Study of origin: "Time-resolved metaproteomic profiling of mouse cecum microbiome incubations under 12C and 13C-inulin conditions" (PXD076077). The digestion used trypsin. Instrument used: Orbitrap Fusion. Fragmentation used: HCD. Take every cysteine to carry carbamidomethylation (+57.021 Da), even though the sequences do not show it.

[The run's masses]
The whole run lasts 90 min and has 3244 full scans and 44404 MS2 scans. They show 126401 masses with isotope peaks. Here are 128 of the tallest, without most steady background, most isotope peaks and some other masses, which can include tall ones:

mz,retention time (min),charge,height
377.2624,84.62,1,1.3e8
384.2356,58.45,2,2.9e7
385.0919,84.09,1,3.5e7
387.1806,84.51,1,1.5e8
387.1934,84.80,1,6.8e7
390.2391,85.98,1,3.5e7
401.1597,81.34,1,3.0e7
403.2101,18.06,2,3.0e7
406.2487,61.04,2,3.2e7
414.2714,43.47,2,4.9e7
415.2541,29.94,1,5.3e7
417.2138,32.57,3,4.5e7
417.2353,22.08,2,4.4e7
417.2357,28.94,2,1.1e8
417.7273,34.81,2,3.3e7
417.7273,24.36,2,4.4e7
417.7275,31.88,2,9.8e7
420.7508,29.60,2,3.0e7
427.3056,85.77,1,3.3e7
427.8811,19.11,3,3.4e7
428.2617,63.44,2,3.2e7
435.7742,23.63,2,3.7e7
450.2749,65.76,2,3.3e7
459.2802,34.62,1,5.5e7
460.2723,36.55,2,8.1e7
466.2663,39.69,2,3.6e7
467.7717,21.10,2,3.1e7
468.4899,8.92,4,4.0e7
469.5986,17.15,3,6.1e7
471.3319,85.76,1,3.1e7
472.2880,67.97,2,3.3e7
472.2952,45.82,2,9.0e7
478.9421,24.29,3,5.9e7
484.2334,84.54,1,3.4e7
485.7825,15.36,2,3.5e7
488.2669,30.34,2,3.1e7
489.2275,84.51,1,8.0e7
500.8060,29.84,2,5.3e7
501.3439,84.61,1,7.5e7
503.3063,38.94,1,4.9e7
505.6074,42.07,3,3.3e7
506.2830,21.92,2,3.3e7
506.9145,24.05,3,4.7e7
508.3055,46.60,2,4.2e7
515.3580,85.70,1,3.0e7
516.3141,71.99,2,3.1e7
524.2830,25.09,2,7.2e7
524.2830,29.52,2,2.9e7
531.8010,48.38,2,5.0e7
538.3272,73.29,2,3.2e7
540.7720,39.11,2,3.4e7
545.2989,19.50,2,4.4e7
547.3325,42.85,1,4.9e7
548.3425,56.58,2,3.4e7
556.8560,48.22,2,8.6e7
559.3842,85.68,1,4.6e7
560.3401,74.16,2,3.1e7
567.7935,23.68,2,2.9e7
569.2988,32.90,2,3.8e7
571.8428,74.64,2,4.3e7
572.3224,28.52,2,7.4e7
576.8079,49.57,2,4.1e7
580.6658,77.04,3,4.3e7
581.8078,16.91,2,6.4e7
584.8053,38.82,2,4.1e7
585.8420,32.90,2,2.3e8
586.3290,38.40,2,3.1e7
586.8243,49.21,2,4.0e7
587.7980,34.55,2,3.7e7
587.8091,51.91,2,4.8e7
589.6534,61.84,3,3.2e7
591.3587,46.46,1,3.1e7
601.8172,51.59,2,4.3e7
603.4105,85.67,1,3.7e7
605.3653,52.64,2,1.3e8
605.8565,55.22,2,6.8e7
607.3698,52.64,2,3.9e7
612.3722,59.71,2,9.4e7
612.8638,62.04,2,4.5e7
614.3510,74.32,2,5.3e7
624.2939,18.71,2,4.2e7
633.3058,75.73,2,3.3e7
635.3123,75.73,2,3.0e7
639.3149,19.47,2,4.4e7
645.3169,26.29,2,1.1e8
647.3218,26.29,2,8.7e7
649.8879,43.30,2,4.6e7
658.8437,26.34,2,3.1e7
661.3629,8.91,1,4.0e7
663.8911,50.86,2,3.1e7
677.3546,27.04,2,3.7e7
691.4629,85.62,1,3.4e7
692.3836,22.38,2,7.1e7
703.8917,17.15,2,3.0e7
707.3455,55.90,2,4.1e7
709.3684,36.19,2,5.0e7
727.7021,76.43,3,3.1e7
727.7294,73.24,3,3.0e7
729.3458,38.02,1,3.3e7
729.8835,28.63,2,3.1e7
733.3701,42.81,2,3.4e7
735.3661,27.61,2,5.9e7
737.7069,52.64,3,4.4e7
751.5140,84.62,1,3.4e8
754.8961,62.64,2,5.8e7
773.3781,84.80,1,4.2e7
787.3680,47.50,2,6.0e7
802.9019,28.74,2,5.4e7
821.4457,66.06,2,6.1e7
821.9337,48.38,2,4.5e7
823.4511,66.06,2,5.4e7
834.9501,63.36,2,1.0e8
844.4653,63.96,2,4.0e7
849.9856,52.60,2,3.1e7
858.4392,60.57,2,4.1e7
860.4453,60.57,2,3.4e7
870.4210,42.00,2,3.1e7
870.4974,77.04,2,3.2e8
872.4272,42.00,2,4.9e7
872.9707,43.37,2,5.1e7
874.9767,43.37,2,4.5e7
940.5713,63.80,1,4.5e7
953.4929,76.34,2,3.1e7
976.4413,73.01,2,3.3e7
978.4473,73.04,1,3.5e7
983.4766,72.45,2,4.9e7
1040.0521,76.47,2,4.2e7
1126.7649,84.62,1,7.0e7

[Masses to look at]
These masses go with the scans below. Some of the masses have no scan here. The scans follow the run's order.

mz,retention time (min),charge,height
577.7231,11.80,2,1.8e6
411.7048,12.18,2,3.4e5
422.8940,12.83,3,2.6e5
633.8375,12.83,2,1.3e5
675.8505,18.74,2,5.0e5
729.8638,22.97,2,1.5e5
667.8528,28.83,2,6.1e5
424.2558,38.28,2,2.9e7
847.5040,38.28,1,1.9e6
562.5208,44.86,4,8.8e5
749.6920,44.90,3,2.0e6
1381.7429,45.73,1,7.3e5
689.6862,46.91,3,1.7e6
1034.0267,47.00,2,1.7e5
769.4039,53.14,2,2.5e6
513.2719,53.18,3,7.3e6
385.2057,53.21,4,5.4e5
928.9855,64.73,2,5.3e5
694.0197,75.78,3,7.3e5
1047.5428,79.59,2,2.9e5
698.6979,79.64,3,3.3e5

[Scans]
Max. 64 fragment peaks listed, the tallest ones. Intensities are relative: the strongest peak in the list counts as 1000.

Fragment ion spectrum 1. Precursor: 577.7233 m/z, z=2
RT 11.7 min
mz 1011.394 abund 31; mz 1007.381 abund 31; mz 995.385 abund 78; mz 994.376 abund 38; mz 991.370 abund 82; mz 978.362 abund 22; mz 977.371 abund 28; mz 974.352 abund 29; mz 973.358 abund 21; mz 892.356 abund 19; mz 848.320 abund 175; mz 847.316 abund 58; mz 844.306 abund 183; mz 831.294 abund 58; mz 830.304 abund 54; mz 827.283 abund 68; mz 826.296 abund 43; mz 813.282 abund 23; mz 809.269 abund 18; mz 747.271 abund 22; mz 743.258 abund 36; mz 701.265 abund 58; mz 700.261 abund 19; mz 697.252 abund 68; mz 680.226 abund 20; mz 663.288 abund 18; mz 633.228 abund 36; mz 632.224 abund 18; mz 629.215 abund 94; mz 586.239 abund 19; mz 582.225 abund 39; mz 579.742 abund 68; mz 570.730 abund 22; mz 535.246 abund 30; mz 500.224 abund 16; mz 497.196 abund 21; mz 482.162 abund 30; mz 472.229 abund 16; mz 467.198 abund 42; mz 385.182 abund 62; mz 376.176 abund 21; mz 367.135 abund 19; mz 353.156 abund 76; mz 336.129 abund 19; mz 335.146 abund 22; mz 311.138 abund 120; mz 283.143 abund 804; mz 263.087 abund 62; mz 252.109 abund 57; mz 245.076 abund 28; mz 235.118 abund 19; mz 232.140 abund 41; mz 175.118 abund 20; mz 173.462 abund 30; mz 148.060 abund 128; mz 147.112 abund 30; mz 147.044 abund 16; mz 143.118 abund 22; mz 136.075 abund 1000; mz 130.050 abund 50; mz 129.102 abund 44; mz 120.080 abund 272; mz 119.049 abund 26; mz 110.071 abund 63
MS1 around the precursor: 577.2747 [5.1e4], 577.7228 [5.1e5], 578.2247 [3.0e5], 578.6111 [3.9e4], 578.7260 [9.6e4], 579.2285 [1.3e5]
Ions assigned:
ion	m/z
y1	148.060
y2	263.087
y5	629.215
y6	743.258
y7	844.306
y8	991.370
b2	311.138
b5	663.288
b7	892.356
b8	1007.381
y1-18	130.050
y2-18	245.076
y7-18	826.296
y7-17	827.283
y8-18	973.358
y8-17	974.352
a2	283.143
internal NH	252.109
internal TNH-18	335.146
internal TNH	353.156
internal HND	367.135
internal TNHN	467.198
internal HNDD	482.162
internal FTNH	500.224
immonium H	110.071
immonium F	120.080
immonium Y	136.075
Candidate sequences:
  YFTNHNDDE: confident, 99%

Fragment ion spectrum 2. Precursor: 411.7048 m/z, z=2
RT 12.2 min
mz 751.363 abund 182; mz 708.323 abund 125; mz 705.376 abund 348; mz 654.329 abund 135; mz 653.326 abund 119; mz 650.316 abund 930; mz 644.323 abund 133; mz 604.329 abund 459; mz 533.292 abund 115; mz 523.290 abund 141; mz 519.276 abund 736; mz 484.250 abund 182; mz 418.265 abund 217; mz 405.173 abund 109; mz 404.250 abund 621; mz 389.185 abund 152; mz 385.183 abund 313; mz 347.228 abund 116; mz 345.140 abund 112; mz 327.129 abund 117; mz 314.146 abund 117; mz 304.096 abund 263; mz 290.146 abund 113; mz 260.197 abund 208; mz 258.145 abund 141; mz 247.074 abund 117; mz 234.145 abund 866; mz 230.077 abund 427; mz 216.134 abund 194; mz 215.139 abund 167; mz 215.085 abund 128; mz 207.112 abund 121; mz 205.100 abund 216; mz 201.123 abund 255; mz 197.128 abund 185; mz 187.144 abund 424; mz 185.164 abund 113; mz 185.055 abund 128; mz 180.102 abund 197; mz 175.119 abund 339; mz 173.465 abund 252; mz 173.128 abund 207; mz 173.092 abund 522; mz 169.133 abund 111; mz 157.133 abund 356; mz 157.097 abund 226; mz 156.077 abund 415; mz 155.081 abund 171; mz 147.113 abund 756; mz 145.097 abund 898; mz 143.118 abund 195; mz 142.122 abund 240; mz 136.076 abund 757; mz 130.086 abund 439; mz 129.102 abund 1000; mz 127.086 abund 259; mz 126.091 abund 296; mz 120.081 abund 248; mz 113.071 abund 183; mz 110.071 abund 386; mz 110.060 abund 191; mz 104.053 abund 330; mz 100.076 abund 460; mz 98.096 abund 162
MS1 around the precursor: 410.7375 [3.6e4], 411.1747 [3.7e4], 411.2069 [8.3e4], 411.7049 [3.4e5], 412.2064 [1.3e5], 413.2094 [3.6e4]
Ions assigned:
ion	m/z
y1	147.113
y2	234.145
y3	347.228
y4	404.250
y5	519.276
y6	650.316
y7	751.363
b2	173.092
y1-18	129.102
y1-17	130.086
y2-18	216.134
b2-18	155.081
a2	145.097
internal GLS	258.145
internal MDG	304.096
immonium M	104.053
Candidate sequences:
  ATMDGLSK: confident, 99%

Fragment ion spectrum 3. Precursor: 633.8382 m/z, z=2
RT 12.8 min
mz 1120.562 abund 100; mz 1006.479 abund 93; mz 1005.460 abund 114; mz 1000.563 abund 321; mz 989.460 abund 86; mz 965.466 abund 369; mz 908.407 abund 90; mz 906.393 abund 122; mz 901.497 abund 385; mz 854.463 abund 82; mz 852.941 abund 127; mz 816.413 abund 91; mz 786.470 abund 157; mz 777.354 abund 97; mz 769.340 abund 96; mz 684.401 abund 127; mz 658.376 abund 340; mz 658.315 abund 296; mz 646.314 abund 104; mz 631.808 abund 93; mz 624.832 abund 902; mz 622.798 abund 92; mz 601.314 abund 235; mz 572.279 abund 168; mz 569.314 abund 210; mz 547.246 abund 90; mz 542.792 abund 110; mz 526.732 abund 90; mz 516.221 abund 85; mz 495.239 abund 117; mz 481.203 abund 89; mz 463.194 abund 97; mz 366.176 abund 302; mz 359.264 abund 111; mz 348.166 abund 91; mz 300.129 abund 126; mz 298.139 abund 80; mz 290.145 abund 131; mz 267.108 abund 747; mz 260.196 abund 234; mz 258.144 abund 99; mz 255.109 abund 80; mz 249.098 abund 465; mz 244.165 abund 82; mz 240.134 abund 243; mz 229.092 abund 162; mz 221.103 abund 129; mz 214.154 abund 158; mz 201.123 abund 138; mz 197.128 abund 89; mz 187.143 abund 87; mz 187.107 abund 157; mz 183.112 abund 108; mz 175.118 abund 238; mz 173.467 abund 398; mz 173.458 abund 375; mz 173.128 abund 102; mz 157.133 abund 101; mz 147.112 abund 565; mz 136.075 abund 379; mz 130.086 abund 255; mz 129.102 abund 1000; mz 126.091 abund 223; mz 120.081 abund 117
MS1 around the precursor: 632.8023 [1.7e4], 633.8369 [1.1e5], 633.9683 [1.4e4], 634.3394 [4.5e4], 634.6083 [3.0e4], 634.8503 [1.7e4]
Ions assigned:
ion	m/z
y1	147.112
y2	260.196
y3	359.264
y6	658.376
y7	786.470
y8	901.497
y9	1000.563
y10^2	569.314
b2	267.108
b3	366.176
b4	481.203
b8	908.407
b10	1120.562
y1-18	129.102
y1-17	130.086
b2-18	249.098
b3-18	348.166
b4-18	463.194
b9-18	989.460
b9-18^2	495.239
precursor-18^2	624.832
Candidate sequences:
  EHVDKPSDVLK: confident, 99%

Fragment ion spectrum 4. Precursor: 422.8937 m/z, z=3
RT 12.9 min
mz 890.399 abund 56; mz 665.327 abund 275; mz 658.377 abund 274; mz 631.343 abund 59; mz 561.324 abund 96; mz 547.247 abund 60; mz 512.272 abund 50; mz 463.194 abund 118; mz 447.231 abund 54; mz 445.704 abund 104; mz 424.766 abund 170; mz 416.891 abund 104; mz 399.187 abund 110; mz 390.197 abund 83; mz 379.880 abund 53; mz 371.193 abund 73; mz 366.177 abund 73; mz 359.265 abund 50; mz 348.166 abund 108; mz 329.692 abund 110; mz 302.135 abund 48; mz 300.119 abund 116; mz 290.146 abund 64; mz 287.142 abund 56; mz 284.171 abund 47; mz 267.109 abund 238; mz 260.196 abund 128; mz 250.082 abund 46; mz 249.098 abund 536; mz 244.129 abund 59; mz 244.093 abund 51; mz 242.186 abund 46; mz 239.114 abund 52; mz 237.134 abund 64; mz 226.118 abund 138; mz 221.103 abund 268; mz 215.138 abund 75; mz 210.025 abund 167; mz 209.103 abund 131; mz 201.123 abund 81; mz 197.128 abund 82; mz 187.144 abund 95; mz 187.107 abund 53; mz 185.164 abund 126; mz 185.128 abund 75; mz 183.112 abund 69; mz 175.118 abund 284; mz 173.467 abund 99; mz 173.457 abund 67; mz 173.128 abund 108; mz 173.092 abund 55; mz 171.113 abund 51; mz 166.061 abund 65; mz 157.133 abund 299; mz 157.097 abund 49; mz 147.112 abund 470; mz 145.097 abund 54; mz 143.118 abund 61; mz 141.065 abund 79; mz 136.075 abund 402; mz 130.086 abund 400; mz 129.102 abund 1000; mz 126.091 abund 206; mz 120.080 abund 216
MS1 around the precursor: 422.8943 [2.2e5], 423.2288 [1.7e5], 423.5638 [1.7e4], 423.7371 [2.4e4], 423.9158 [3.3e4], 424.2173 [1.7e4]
The same neutral mass as scan 3, in a different charge state and at about the same time. The peaks in common include that scan's b2, b3, y1, y2, y3 and y6.
Ions assigned:
ion	m/z
y1	147.112
y2	260.196
y3	359.265
y5	561.324
y6	658.377
y6^2	329.692
y10^3	379.880
b2	267.109
b3	366.177
y1-18	129.102
y1-17	130.086
y2-18	242.186
b2-18	249.098
b3-18	348.166
b4-18	463.194
b8-18	890.399
b8-18^2	445.704
a2	239.114
precursor-18^3	416.891
internal PSD	300.119
internal SDV	302.135
internal PSDV	399.187
internal PSDVL	512.272
Candidate sequences:
  EHVDKPSDVLK: confident, 99%

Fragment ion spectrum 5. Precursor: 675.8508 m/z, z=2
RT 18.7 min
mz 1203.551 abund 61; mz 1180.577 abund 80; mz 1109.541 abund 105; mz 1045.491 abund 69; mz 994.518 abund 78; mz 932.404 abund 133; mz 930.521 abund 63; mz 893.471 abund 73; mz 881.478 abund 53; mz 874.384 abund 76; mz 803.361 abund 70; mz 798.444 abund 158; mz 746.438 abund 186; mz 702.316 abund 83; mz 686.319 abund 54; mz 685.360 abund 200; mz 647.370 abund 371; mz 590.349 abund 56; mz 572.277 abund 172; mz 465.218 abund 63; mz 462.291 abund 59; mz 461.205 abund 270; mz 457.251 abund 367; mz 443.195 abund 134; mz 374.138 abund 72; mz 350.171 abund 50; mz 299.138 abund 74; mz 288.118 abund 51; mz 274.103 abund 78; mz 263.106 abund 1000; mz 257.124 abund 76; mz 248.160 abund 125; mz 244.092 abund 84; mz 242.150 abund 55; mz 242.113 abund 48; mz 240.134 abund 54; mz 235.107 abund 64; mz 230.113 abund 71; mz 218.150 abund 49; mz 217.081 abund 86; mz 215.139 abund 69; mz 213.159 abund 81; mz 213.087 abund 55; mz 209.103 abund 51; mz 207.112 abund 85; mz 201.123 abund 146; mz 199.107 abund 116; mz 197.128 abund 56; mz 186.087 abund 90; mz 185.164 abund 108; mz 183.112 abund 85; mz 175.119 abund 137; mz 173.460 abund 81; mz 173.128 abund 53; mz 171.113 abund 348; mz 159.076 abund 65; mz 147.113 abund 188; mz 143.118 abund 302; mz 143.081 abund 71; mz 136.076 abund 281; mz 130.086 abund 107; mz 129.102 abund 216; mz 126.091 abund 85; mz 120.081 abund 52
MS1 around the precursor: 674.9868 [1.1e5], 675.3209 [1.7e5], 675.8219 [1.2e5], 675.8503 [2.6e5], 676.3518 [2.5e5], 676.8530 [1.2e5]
Ions assigned:
ion	m/z
y1	147.113
y2	248.160
y4	462.291
y6	590.349
y7	647.370
y8	746.438
y9	893.471
y10	994.518
y11	1109.541
y12	1180.577
b2	171.113
b3	242.150
y1-18	129.102
y1-17	130.086
y10-64	930.521
b7-18	686.319
a2	143.118
internal GGA	186.087
internal GAT	230.113
internal ADT	288.118
Candidate sequences:
  VAADTM(+15.99)VGGATLTK: confident, 99%

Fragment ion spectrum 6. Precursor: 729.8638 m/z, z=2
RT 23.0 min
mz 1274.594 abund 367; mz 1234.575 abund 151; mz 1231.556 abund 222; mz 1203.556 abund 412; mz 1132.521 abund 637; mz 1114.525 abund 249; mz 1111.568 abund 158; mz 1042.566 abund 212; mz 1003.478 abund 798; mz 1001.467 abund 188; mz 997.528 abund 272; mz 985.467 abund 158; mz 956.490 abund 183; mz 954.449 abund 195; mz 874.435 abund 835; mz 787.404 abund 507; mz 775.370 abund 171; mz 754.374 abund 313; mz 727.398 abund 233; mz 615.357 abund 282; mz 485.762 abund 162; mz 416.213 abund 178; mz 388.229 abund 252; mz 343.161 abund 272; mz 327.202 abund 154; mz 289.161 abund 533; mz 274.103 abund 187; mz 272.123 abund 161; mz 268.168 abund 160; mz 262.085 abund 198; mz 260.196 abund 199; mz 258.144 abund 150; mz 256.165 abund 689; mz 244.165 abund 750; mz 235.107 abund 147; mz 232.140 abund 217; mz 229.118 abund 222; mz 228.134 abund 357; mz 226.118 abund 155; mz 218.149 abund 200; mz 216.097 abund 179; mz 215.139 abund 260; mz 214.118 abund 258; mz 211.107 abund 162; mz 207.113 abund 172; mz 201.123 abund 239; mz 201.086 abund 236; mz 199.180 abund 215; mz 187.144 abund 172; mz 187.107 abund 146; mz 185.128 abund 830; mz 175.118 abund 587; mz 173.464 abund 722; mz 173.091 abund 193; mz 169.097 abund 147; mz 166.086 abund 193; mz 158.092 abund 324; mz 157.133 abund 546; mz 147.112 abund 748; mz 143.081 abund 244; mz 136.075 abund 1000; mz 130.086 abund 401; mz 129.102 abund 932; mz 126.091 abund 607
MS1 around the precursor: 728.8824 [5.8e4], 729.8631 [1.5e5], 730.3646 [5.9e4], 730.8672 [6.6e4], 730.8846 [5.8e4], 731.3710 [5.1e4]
Ions assigned:
ion	m/z
y1	175.118
y2	232.140
y3	289.161
y4	388.229
y6	615.357
y8	787.404
y9	874.435
y10	1003.478
y11	1132.521
y12	1203.556
y13	1274.594
b2	185.128
b3	256.165
b4	327.202
y1-17	158.092
y10-18	985.467
a2	157.133
internal AAA	214.118
internal AAE	272.123
internal ESG	274.103
internal DNL	343.161
Candidate sequences:
  IAAAEESGDNLVGGR: confident, 99%

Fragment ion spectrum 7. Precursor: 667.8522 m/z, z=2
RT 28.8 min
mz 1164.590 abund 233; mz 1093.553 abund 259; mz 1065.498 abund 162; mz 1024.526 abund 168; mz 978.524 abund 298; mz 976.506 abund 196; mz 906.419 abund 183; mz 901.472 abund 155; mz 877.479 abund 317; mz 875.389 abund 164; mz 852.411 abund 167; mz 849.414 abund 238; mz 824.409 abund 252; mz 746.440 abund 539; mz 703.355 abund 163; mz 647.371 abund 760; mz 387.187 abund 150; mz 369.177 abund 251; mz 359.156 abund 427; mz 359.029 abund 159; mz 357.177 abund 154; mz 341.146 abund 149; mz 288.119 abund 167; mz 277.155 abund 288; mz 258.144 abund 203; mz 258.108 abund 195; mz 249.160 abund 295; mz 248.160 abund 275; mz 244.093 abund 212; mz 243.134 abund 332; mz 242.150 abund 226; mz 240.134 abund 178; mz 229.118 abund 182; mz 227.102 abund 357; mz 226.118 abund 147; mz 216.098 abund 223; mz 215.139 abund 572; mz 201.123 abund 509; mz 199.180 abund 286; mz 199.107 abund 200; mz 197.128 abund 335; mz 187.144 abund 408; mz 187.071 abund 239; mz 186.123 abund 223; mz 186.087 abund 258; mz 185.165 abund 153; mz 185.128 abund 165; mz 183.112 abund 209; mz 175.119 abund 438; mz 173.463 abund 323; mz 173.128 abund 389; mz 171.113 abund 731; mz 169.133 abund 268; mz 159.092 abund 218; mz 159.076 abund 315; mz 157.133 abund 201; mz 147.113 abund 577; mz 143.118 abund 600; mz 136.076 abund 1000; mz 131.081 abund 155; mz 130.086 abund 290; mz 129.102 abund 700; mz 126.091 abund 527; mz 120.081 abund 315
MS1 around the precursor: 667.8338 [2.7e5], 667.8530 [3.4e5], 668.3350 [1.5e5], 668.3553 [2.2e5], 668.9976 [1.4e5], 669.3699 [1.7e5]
Compared with scan 5, this peptide measures about 16.00 Da lighter. The peaks in common include that scan's b2, b3, y1, y2, y7 and y8. Shifted by that mass: that scan's y9 to 877.479, y10 to 978.524, y11 to 1093.553, y12 to 1164.590.
Ions assigned:
ion	m/z
y1	147.113
y2	248.160
y7	647.371
y8	746.440
y9	877.479
y10	978.524
y11	1093.553
y12	1164.590
b2	171.113
b3	242.150
b4	357.177
y1-18	129.102
y1-17	130.086
a2	143.118
internal GGA	186.087
internal AAD	258.108
internal ADT	288.119
internal AADT	359.156
Candidate sequences:
  VAADTMVGGATLTK: confident, 99%

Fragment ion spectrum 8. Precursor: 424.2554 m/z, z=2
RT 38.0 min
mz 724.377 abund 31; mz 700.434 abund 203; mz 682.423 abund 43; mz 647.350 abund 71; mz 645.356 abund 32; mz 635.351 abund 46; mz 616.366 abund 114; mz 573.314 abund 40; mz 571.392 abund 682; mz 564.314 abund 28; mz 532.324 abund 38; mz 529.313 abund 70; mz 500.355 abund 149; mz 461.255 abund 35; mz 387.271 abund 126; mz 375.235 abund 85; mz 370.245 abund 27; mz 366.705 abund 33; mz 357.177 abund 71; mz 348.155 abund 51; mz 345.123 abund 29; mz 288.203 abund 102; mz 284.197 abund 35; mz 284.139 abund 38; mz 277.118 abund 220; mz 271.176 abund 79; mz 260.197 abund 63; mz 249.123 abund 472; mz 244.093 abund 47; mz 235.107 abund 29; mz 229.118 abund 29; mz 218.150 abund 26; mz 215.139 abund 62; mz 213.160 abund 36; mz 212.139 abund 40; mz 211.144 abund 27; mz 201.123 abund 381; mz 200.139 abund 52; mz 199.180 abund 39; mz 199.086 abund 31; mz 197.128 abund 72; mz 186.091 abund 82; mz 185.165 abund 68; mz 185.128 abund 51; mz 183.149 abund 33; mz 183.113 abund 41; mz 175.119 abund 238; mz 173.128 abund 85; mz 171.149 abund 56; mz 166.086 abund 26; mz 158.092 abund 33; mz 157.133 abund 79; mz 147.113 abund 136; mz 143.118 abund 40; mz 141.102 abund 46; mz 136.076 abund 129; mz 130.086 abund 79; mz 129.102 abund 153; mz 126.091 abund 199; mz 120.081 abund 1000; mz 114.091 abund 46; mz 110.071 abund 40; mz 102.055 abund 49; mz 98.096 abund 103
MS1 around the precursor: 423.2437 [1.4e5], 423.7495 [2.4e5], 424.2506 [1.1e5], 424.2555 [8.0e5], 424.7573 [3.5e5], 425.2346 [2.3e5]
Ions assigned:
ion	m/z
y1	175.119
y2	288.203
y3	387.271
y4	500.355
y5	571.392
y6	700.434
b2	277.118
b3	348.155
y1-17	158.092
y2-17	271.176
y3-17	370.245
y6-18	682.423
a2	249.123
internal AL-28	157.133
internal AL	185.128
internal LV-28	185.165
internal LV	213.160
internal ALV	284.197
immonium E	102.055
immonium F	120.081
Candidate sequences:
  FEALVLR: confident, 99%

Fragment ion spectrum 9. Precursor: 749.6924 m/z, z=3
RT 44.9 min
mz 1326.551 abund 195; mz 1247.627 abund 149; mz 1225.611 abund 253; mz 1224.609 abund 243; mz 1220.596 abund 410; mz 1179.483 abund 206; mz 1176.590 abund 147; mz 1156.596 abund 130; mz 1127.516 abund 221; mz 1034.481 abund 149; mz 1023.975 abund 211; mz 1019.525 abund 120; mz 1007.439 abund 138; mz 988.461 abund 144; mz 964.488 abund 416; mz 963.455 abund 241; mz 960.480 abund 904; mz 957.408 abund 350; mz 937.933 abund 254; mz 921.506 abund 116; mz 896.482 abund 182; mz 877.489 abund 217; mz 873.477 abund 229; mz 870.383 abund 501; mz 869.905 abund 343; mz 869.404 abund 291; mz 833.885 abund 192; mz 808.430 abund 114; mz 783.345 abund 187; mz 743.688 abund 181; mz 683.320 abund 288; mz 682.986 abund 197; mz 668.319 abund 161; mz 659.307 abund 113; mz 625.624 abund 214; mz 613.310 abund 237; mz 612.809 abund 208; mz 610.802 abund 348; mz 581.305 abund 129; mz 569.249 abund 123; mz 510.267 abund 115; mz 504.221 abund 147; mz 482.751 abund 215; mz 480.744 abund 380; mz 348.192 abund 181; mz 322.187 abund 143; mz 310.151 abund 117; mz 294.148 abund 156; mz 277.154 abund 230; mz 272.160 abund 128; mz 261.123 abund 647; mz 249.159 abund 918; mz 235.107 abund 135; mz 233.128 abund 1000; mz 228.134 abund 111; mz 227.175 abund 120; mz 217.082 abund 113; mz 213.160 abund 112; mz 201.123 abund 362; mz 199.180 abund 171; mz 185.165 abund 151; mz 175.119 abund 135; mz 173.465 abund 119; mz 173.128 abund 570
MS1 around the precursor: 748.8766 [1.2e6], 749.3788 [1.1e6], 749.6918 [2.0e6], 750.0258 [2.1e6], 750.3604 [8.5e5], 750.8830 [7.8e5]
Ions assigned:
ion	m/z
y1	175.119
y4	569.249
y5	668.319
y6	783.345
y7	870.383
y8	1007.439
y8^2	504.221
y10	1179.483
y11	1326.551
y14^2	833.885
y15^2	869.404
y16^2	937.933
y17^2	988.461
y17^3	659.307
y18^2	1023.975
y18^3	682.986
b2	201.123
b3	272.160
b5	510.267
b6	581.305
b8	808.430
b9	921.506
a2	173.128
precursor-18^3	743.688
internal ATH	310.151
internal HAL	322.187
y18^3 iso1	683.320
y15^2 iso1	869.905
Candidate sequences:
  TVATHALNIFGDHSDVYACR: confident, 99%

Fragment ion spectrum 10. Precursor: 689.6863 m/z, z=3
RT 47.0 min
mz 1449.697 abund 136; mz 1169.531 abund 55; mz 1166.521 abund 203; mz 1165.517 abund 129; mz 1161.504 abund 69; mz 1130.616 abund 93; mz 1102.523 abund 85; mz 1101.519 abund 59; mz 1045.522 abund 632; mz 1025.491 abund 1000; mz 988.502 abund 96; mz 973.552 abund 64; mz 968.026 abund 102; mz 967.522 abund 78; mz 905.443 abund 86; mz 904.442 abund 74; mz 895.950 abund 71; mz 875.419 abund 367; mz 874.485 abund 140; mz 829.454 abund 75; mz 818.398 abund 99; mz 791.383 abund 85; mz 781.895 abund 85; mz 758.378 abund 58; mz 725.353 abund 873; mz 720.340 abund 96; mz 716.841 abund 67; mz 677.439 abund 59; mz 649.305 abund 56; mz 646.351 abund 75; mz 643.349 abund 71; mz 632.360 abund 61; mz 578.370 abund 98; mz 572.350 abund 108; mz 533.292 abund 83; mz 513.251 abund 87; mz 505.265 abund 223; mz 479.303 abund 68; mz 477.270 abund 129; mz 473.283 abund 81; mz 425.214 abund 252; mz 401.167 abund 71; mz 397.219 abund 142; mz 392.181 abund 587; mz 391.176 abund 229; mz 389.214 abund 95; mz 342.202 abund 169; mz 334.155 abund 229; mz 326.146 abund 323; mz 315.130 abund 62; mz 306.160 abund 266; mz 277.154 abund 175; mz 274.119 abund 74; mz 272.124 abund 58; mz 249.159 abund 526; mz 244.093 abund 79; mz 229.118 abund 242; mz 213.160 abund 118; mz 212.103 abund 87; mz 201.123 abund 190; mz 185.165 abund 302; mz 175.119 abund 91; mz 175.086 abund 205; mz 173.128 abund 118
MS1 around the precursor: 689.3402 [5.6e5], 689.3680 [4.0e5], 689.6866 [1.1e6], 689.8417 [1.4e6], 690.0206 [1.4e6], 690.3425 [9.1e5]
Ions assigned:
ion	m/z
y1	175.119
y5	649.305
y6	720.340
y7	791.383
y9	1025.491
y9^2	513.251
y13	1449.697
y13^2	725.353
y14^2	781.895
y16^2	895.950
b2	277.154
b3	392.181
b4	505.265
y13-17^2	716.841
a2	249.159
a4	477.270
internal PNN	326.146
internal IDL	342.202
internal PNNV	425.214
Candidate sequences:
  YIDLIPNNVPHAATCNVR: confident, 99%
Probably mixed in: FWGLGGDGTVGANK, 2+, precursor 689.84. Ions: b2 334.155, y4 389.214, b3 391.176, y7 646.351, y9 818.398, y10 875.419, y11 988.502, y12 1045.522

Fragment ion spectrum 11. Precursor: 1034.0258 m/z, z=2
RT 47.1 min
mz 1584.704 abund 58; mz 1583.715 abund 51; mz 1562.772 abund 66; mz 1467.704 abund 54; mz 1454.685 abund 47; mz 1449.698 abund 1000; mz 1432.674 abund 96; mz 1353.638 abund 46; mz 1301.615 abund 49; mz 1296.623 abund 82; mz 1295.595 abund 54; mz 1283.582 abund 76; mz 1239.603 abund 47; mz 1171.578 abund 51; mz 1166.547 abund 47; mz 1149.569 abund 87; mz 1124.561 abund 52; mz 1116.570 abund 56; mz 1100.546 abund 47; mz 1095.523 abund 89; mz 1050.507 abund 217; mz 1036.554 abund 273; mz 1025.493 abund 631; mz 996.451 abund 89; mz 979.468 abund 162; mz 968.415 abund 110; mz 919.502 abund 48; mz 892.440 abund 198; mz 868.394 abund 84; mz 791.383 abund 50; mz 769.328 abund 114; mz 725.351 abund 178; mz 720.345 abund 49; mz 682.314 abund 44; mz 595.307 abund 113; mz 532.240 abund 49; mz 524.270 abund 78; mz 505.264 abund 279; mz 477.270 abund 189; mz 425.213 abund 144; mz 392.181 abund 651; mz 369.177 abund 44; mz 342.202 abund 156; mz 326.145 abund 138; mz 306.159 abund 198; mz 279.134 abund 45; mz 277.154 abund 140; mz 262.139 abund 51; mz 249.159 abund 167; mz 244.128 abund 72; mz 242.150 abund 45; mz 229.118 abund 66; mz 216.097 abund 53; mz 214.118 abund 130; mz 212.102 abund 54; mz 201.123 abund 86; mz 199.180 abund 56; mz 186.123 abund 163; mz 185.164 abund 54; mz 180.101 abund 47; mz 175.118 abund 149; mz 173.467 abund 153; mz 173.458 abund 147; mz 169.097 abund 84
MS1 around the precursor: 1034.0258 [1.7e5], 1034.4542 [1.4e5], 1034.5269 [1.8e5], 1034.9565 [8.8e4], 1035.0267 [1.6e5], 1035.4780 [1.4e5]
Same neutral mass as scan 10, in a different charge state and at about the same time. Shared peaks include scan 10's b3, b4, y1, y6, y7, y9, y13 and y13^2.
Ions assigned:
ion	m/z
y1	175.118
y6	720.345
y7	791.383
y9	1025.493
y10	1124.561
y13	1449.698
y13^2	725.351
y14	1562.772
b2	277.154
b3	392.181
b4	505.264
y13-17	1432.674
a2	249.159
a4	477.270
internal NV-28	186.123
internal ID-28	201.123
internal PN	212.102
internal NV	214.118
internal ID	229.118
internal AAT	244.128
internal PNN	326.145
internal IDL	342.202
internal PNNV	425.213
Candidate sequences:
  YIDLIPNNVPHAATCNVR: confident, 99%

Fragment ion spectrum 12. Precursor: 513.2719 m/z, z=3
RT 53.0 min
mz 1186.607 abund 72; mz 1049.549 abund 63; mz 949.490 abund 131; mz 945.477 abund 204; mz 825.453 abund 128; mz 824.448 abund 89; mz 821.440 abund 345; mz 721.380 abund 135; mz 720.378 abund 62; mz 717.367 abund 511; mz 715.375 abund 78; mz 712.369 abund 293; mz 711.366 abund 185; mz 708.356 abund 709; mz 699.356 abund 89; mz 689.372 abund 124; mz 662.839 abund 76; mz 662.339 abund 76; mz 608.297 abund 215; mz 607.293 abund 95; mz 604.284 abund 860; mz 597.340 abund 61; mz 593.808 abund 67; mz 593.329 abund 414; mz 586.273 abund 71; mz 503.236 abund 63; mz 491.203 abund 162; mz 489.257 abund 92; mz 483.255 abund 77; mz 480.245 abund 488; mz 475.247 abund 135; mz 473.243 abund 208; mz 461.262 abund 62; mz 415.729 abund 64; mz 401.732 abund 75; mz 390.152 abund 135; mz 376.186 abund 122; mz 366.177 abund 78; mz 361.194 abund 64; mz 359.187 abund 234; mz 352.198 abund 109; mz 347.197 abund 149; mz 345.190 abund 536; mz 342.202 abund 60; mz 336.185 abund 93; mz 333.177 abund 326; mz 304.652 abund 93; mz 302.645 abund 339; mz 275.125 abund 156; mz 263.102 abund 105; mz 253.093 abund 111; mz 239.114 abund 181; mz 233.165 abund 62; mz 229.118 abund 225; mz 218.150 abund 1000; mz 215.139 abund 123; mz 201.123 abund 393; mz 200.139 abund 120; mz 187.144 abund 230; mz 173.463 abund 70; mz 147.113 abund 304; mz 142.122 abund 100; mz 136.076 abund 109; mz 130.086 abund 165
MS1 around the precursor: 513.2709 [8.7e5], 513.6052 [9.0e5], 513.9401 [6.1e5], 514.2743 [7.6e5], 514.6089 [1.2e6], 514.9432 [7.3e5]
Ions assigned:
ion	m/z
y1	147.113
y2	218.150
y3	333.177
y4	480.245
y5	593.329
y6	708.356
y7	821.440
y9	1049.549
y10	1186.607
y10^2	593.808
y11^2	662.339
b2	215.139
b3	352.198
b4	489.257
b5	604.284
b5^2	302.645
b6	717.367
b6^2	359.187
b7^2	415.729
b8	945.477
b8^2	473.243
y1-17	130.086
y2-18	200.139
y2-17	201.123
b5-18	586.273
b6-18	699.356
a2	187.144
a4	461.262
a6	689.372
internal DI	229.118
internal TH	239.114
internal HD	253.093
internal FD	263.102
internal HH	275.125
internal DIL	342.202
internal HDI	366.177
internal DLF	376.186
internal HHD	390.152
internal THHD	491.203
internal HHDI	503.236
y11^2 iso1	662.839
Candidate sequences:
  LTHHDILDLFDAK: confident, 99%

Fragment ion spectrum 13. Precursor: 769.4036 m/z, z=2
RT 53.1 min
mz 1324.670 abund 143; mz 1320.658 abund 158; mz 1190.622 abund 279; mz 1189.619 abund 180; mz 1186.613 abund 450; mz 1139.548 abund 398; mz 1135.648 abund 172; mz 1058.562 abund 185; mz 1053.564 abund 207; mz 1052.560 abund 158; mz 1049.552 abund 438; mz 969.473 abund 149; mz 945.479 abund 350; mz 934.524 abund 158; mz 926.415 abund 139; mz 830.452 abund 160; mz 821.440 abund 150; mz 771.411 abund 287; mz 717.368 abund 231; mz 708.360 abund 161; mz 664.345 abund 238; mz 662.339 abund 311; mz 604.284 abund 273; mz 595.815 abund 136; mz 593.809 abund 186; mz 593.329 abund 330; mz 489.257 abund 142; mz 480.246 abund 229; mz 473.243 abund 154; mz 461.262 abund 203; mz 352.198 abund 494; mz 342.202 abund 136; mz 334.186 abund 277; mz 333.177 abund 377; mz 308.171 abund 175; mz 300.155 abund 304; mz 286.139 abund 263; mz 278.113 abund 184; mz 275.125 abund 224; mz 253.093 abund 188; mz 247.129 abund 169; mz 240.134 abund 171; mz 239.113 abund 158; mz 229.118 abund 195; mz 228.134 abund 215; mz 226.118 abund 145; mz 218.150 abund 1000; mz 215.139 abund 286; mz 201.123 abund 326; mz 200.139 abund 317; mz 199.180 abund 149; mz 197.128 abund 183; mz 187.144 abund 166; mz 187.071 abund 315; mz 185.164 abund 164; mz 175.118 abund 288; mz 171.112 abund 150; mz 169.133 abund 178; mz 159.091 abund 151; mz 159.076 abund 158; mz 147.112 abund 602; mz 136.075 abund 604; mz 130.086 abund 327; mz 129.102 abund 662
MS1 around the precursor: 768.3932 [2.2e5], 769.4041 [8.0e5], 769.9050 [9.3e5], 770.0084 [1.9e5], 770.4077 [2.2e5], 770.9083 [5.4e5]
The same neutral mass as scan 12, at another charge and at about the same time. Recurring here: that scan's y4, y5, y6, y7, y9, y10, y10^2 and y11^2.
Ions assigned:
ion	m/z
y1	147.112
y2	218.150
y3	333.177
y4	480.246
y5	593.329
y6	708.360
y7	821.440
y8	934.524
y9	1049.552
y10	1186.613
y10^2	593.809
y11^2	662.339
b2	215.139
b3	352.198
b4	489.257
b5	604.284
b6	717.368
b7	830.452
b8	945.479
b8^2	473.243
b9	1058.562
b11	1320.658
y1-18	129.102
y1-17	130.086
y2-18	200.139
y2-17	201.123
b2-18	197.128
b3-18	334.186
a2	187.144
a4	461.262
internal DA-28	159.076
internal DA	187.071
internal DI	229.118
internal TH	239.113
internal HH-28	247.129
internal HD	253.093
internal HH	275.125
internal DIL	342.202
Candidate sequences:
  LTHHDILDLFDAK: confident, 99%

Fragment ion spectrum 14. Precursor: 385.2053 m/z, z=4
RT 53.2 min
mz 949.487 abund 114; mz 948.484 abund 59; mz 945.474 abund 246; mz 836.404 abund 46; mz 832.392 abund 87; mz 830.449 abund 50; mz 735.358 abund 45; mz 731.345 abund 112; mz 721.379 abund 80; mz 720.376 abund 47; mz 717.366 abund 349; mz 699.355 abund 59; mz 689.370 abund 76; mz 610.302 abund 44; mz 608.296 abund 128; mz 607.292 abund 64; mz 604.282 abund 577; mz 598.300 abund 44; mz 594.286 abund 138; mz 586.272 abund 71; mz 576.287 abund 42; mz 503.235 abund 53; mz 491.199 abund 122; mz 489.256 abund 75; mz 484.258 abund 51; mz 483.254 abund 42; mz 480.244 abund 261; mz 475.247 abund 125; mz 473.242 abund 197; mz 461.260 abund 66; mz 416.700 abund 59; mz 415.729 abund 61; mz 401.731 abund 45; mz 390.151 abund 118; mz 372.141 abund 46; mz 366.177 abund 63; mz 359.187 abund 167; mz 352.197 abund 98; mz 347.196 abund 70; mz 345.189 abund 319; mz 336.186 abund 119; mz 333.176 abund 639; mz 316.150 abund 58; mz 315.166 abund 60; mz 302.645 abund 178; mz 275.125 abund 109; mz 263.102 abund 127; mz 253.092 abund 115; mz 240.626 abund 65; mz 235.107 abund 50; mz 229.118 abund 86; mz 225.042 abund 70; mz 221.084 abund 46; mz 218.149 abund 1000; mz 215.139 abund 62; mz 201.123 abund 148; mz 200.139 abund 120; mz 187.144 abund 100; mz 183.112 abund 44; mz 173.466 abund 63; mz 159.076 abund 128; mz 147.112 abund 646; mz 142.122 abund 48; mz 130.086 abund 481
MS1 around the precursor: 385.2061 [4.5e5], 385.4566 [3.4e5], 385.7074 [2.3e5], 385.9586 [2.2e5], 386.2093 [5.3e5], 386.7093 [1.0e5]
The same neutral mass as scan 13, at another charge and at about the same time. Recurring here: scan 13's b6, b7, b8, b8^2, y1, y2, y3 and y4.
Ions assigned:
ion	m/z
y1	147.112
y2	218.149
y3	333.176
y4	480.244
y4^2	240.626
b2	215.139
b3	352.197
b4	489.256
b5	604.282
b5^2	302.645
b6	717.366
b6^2	359.187
b7	830.449
b7^2	415.729
b8	945.474
b8^2	473.242
y1-17	130.086
y2-18	200.139
y2-17	201.123
y3-18	315.166
y3-17	316.150
b5-18	586.272
b6-18	699.355
a2	187.144
a4	461.260
a5	576.287
a6	689.370
internal DI	229.118
internal FD-28	235.107
internal HD	253.092
internal FD	263.102
internal HH	275.125
internal HDI	366.177
internal HHD	390.151
internal THHD	491.199
internal HHDI	503.235
Candidate sequences:
  LTHHDILDLFDAK: confident, 99%

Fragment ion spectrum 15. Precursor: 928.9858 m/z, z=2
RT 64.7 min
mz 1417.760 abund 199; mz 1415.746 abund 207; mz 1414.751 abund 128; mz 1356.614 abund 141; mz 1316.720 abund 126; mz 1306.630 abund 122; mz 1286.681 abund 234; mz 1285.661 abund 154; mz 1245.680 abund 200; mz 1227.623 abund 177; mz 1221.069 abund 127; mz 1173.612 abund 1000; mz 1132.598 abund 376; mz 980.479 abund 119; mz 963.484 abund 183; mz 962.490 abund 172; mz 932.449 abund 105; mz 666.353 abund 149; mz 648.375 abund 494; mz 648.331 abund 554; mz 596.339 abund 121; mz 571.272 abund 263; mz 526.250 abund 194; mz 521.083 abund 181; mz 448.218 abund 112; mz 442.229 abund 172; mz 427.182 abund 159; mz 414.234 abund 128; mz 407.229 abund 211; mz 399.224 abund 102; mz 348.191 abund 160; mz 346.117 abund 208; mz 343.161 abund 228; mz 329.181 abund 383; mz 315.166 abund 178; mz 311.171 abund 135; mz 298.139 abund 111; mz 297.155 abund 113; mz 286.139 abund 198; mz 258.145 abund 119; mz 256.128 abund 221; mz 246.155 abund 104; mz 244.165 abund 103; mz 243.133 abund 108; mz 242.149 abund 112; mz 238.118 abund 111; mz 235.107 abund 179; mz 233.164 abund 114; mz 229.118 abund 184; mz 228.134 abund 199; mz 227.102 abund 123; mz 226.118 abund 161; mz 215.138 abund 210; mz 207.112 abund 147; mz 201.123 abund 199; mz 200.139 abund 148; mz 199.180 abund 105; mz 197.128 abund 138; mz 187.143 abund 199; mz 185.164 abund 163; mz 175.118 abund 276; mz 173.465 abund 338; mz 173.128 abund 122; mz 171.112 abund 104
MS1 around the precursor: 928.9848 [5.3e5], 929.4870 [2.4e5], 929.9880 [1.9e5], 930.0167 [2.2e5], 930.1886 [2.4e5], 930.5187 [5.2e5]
Ions assigned:
ion	m/z
y5	648.375
y10	1173.612
y12	1415.746
b3	286.139
b4	343.161
b5	442.229
b6	571.272
b10-18	963.484
a3	258.145
a4	315.166
a5	414.234
internal PAE	298.139
internal LGVE	399.224
internal PAEE	427.182
internal PAEEV	526.250
Candidate sequences:
  GDLGVEIPAEEVPYLQK: fairly confident, 90%

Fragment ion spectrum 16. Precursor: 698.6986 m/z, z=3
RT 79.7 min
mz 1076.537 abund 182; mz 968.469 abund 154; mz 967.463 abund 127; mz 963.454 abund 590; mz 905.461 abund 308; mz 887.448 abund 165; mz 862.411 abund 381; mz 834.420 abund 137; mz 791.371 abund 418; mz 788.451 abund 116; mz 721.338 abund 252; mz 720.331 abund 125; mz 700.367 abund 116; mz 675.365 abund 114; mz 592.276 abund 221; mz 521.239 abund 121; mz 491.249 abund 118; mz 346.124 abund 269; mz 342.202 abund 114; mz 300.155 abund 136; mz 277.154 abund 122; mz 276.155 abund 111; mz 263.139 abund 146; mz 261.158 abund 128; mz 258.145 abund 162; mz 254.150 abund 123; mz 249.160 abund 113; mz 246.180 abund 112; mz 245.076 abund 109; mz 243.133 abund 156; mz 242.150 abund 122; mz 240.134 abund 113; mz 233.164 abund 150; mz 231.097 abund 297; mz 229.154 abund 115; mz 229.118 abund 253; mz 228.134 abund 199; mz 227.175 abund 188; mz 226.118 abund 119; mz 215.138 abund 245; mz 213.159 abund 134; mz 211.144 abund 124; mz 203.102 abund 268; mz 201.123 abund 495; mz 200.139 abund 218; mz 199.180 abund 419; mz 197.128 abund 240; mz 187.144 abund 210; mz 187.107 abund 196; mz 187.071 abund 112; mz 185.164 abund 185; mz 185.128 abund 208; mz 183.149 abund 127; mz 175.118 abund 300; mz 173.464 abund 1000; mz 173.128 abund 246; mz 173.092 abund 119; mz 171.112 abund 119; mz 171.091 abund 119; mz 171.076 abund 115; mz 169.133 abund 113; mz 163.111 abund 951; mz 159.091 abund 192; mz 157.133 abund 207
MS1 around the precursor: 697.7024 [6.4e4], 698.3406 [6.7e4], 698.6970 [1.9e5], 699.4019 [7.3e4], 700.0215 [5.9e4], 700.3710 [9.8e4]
Ions assigned:
ion	m/z
y2	276.155
y4	521.239
y5	592.276
y6	720.331
y7	791.371
y8	862.411
y9	963.454
y10	1076.537
b2	231.097
b3	346.124
b6	721.338
b7	834.420
b8	905.461
y2-18	258.145
b8-18	887.448
a2	203.102
internal DVYL	491.249
Candidate sequences:
  TEDVYLLAILTAAQANMEK: confident, 99%

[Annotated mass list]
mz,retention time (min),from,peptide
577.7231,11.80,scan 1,YFTNHNDDE
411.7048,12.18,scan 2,ATMDGLSK
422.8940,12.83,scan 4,EHVDKPSDVLK
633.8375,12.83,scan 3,EHVDKPSDVLK
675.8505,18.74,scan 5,VAADTM(+15.99)VGGATLTK
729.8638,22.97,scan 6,IAAAEESGDNLVGGR
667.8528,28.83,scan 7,VAADTMVGGATLTK
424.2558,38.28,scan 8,FEALVLR
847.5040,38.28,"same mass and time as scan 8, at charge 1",FEALVLR
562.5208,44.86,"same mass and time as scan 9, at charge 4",TVATHALNIFGDHSDVYACR
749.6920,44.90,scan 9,TVATHALNIFGDHSDVYACR
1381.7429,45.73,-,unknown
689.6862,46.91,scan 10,YIDLIPNNVPHAATCNVR
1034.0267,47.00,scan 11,YIDLIPNNVPHAATCNVR
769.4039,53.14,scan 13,LTHHDILDLFDAK
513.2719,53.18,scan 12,LTHHDILDLFDAK
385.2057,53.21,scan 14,LTHHDILDLFDAK
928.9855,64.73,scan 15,GDLGVEIPAEEVPYLQK
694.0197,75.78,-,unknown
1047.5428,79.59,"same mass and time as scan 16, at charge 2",TEDVYLLAILTAAQANMEK
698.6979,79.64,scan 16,TEDVYLLAILTAAQANMEK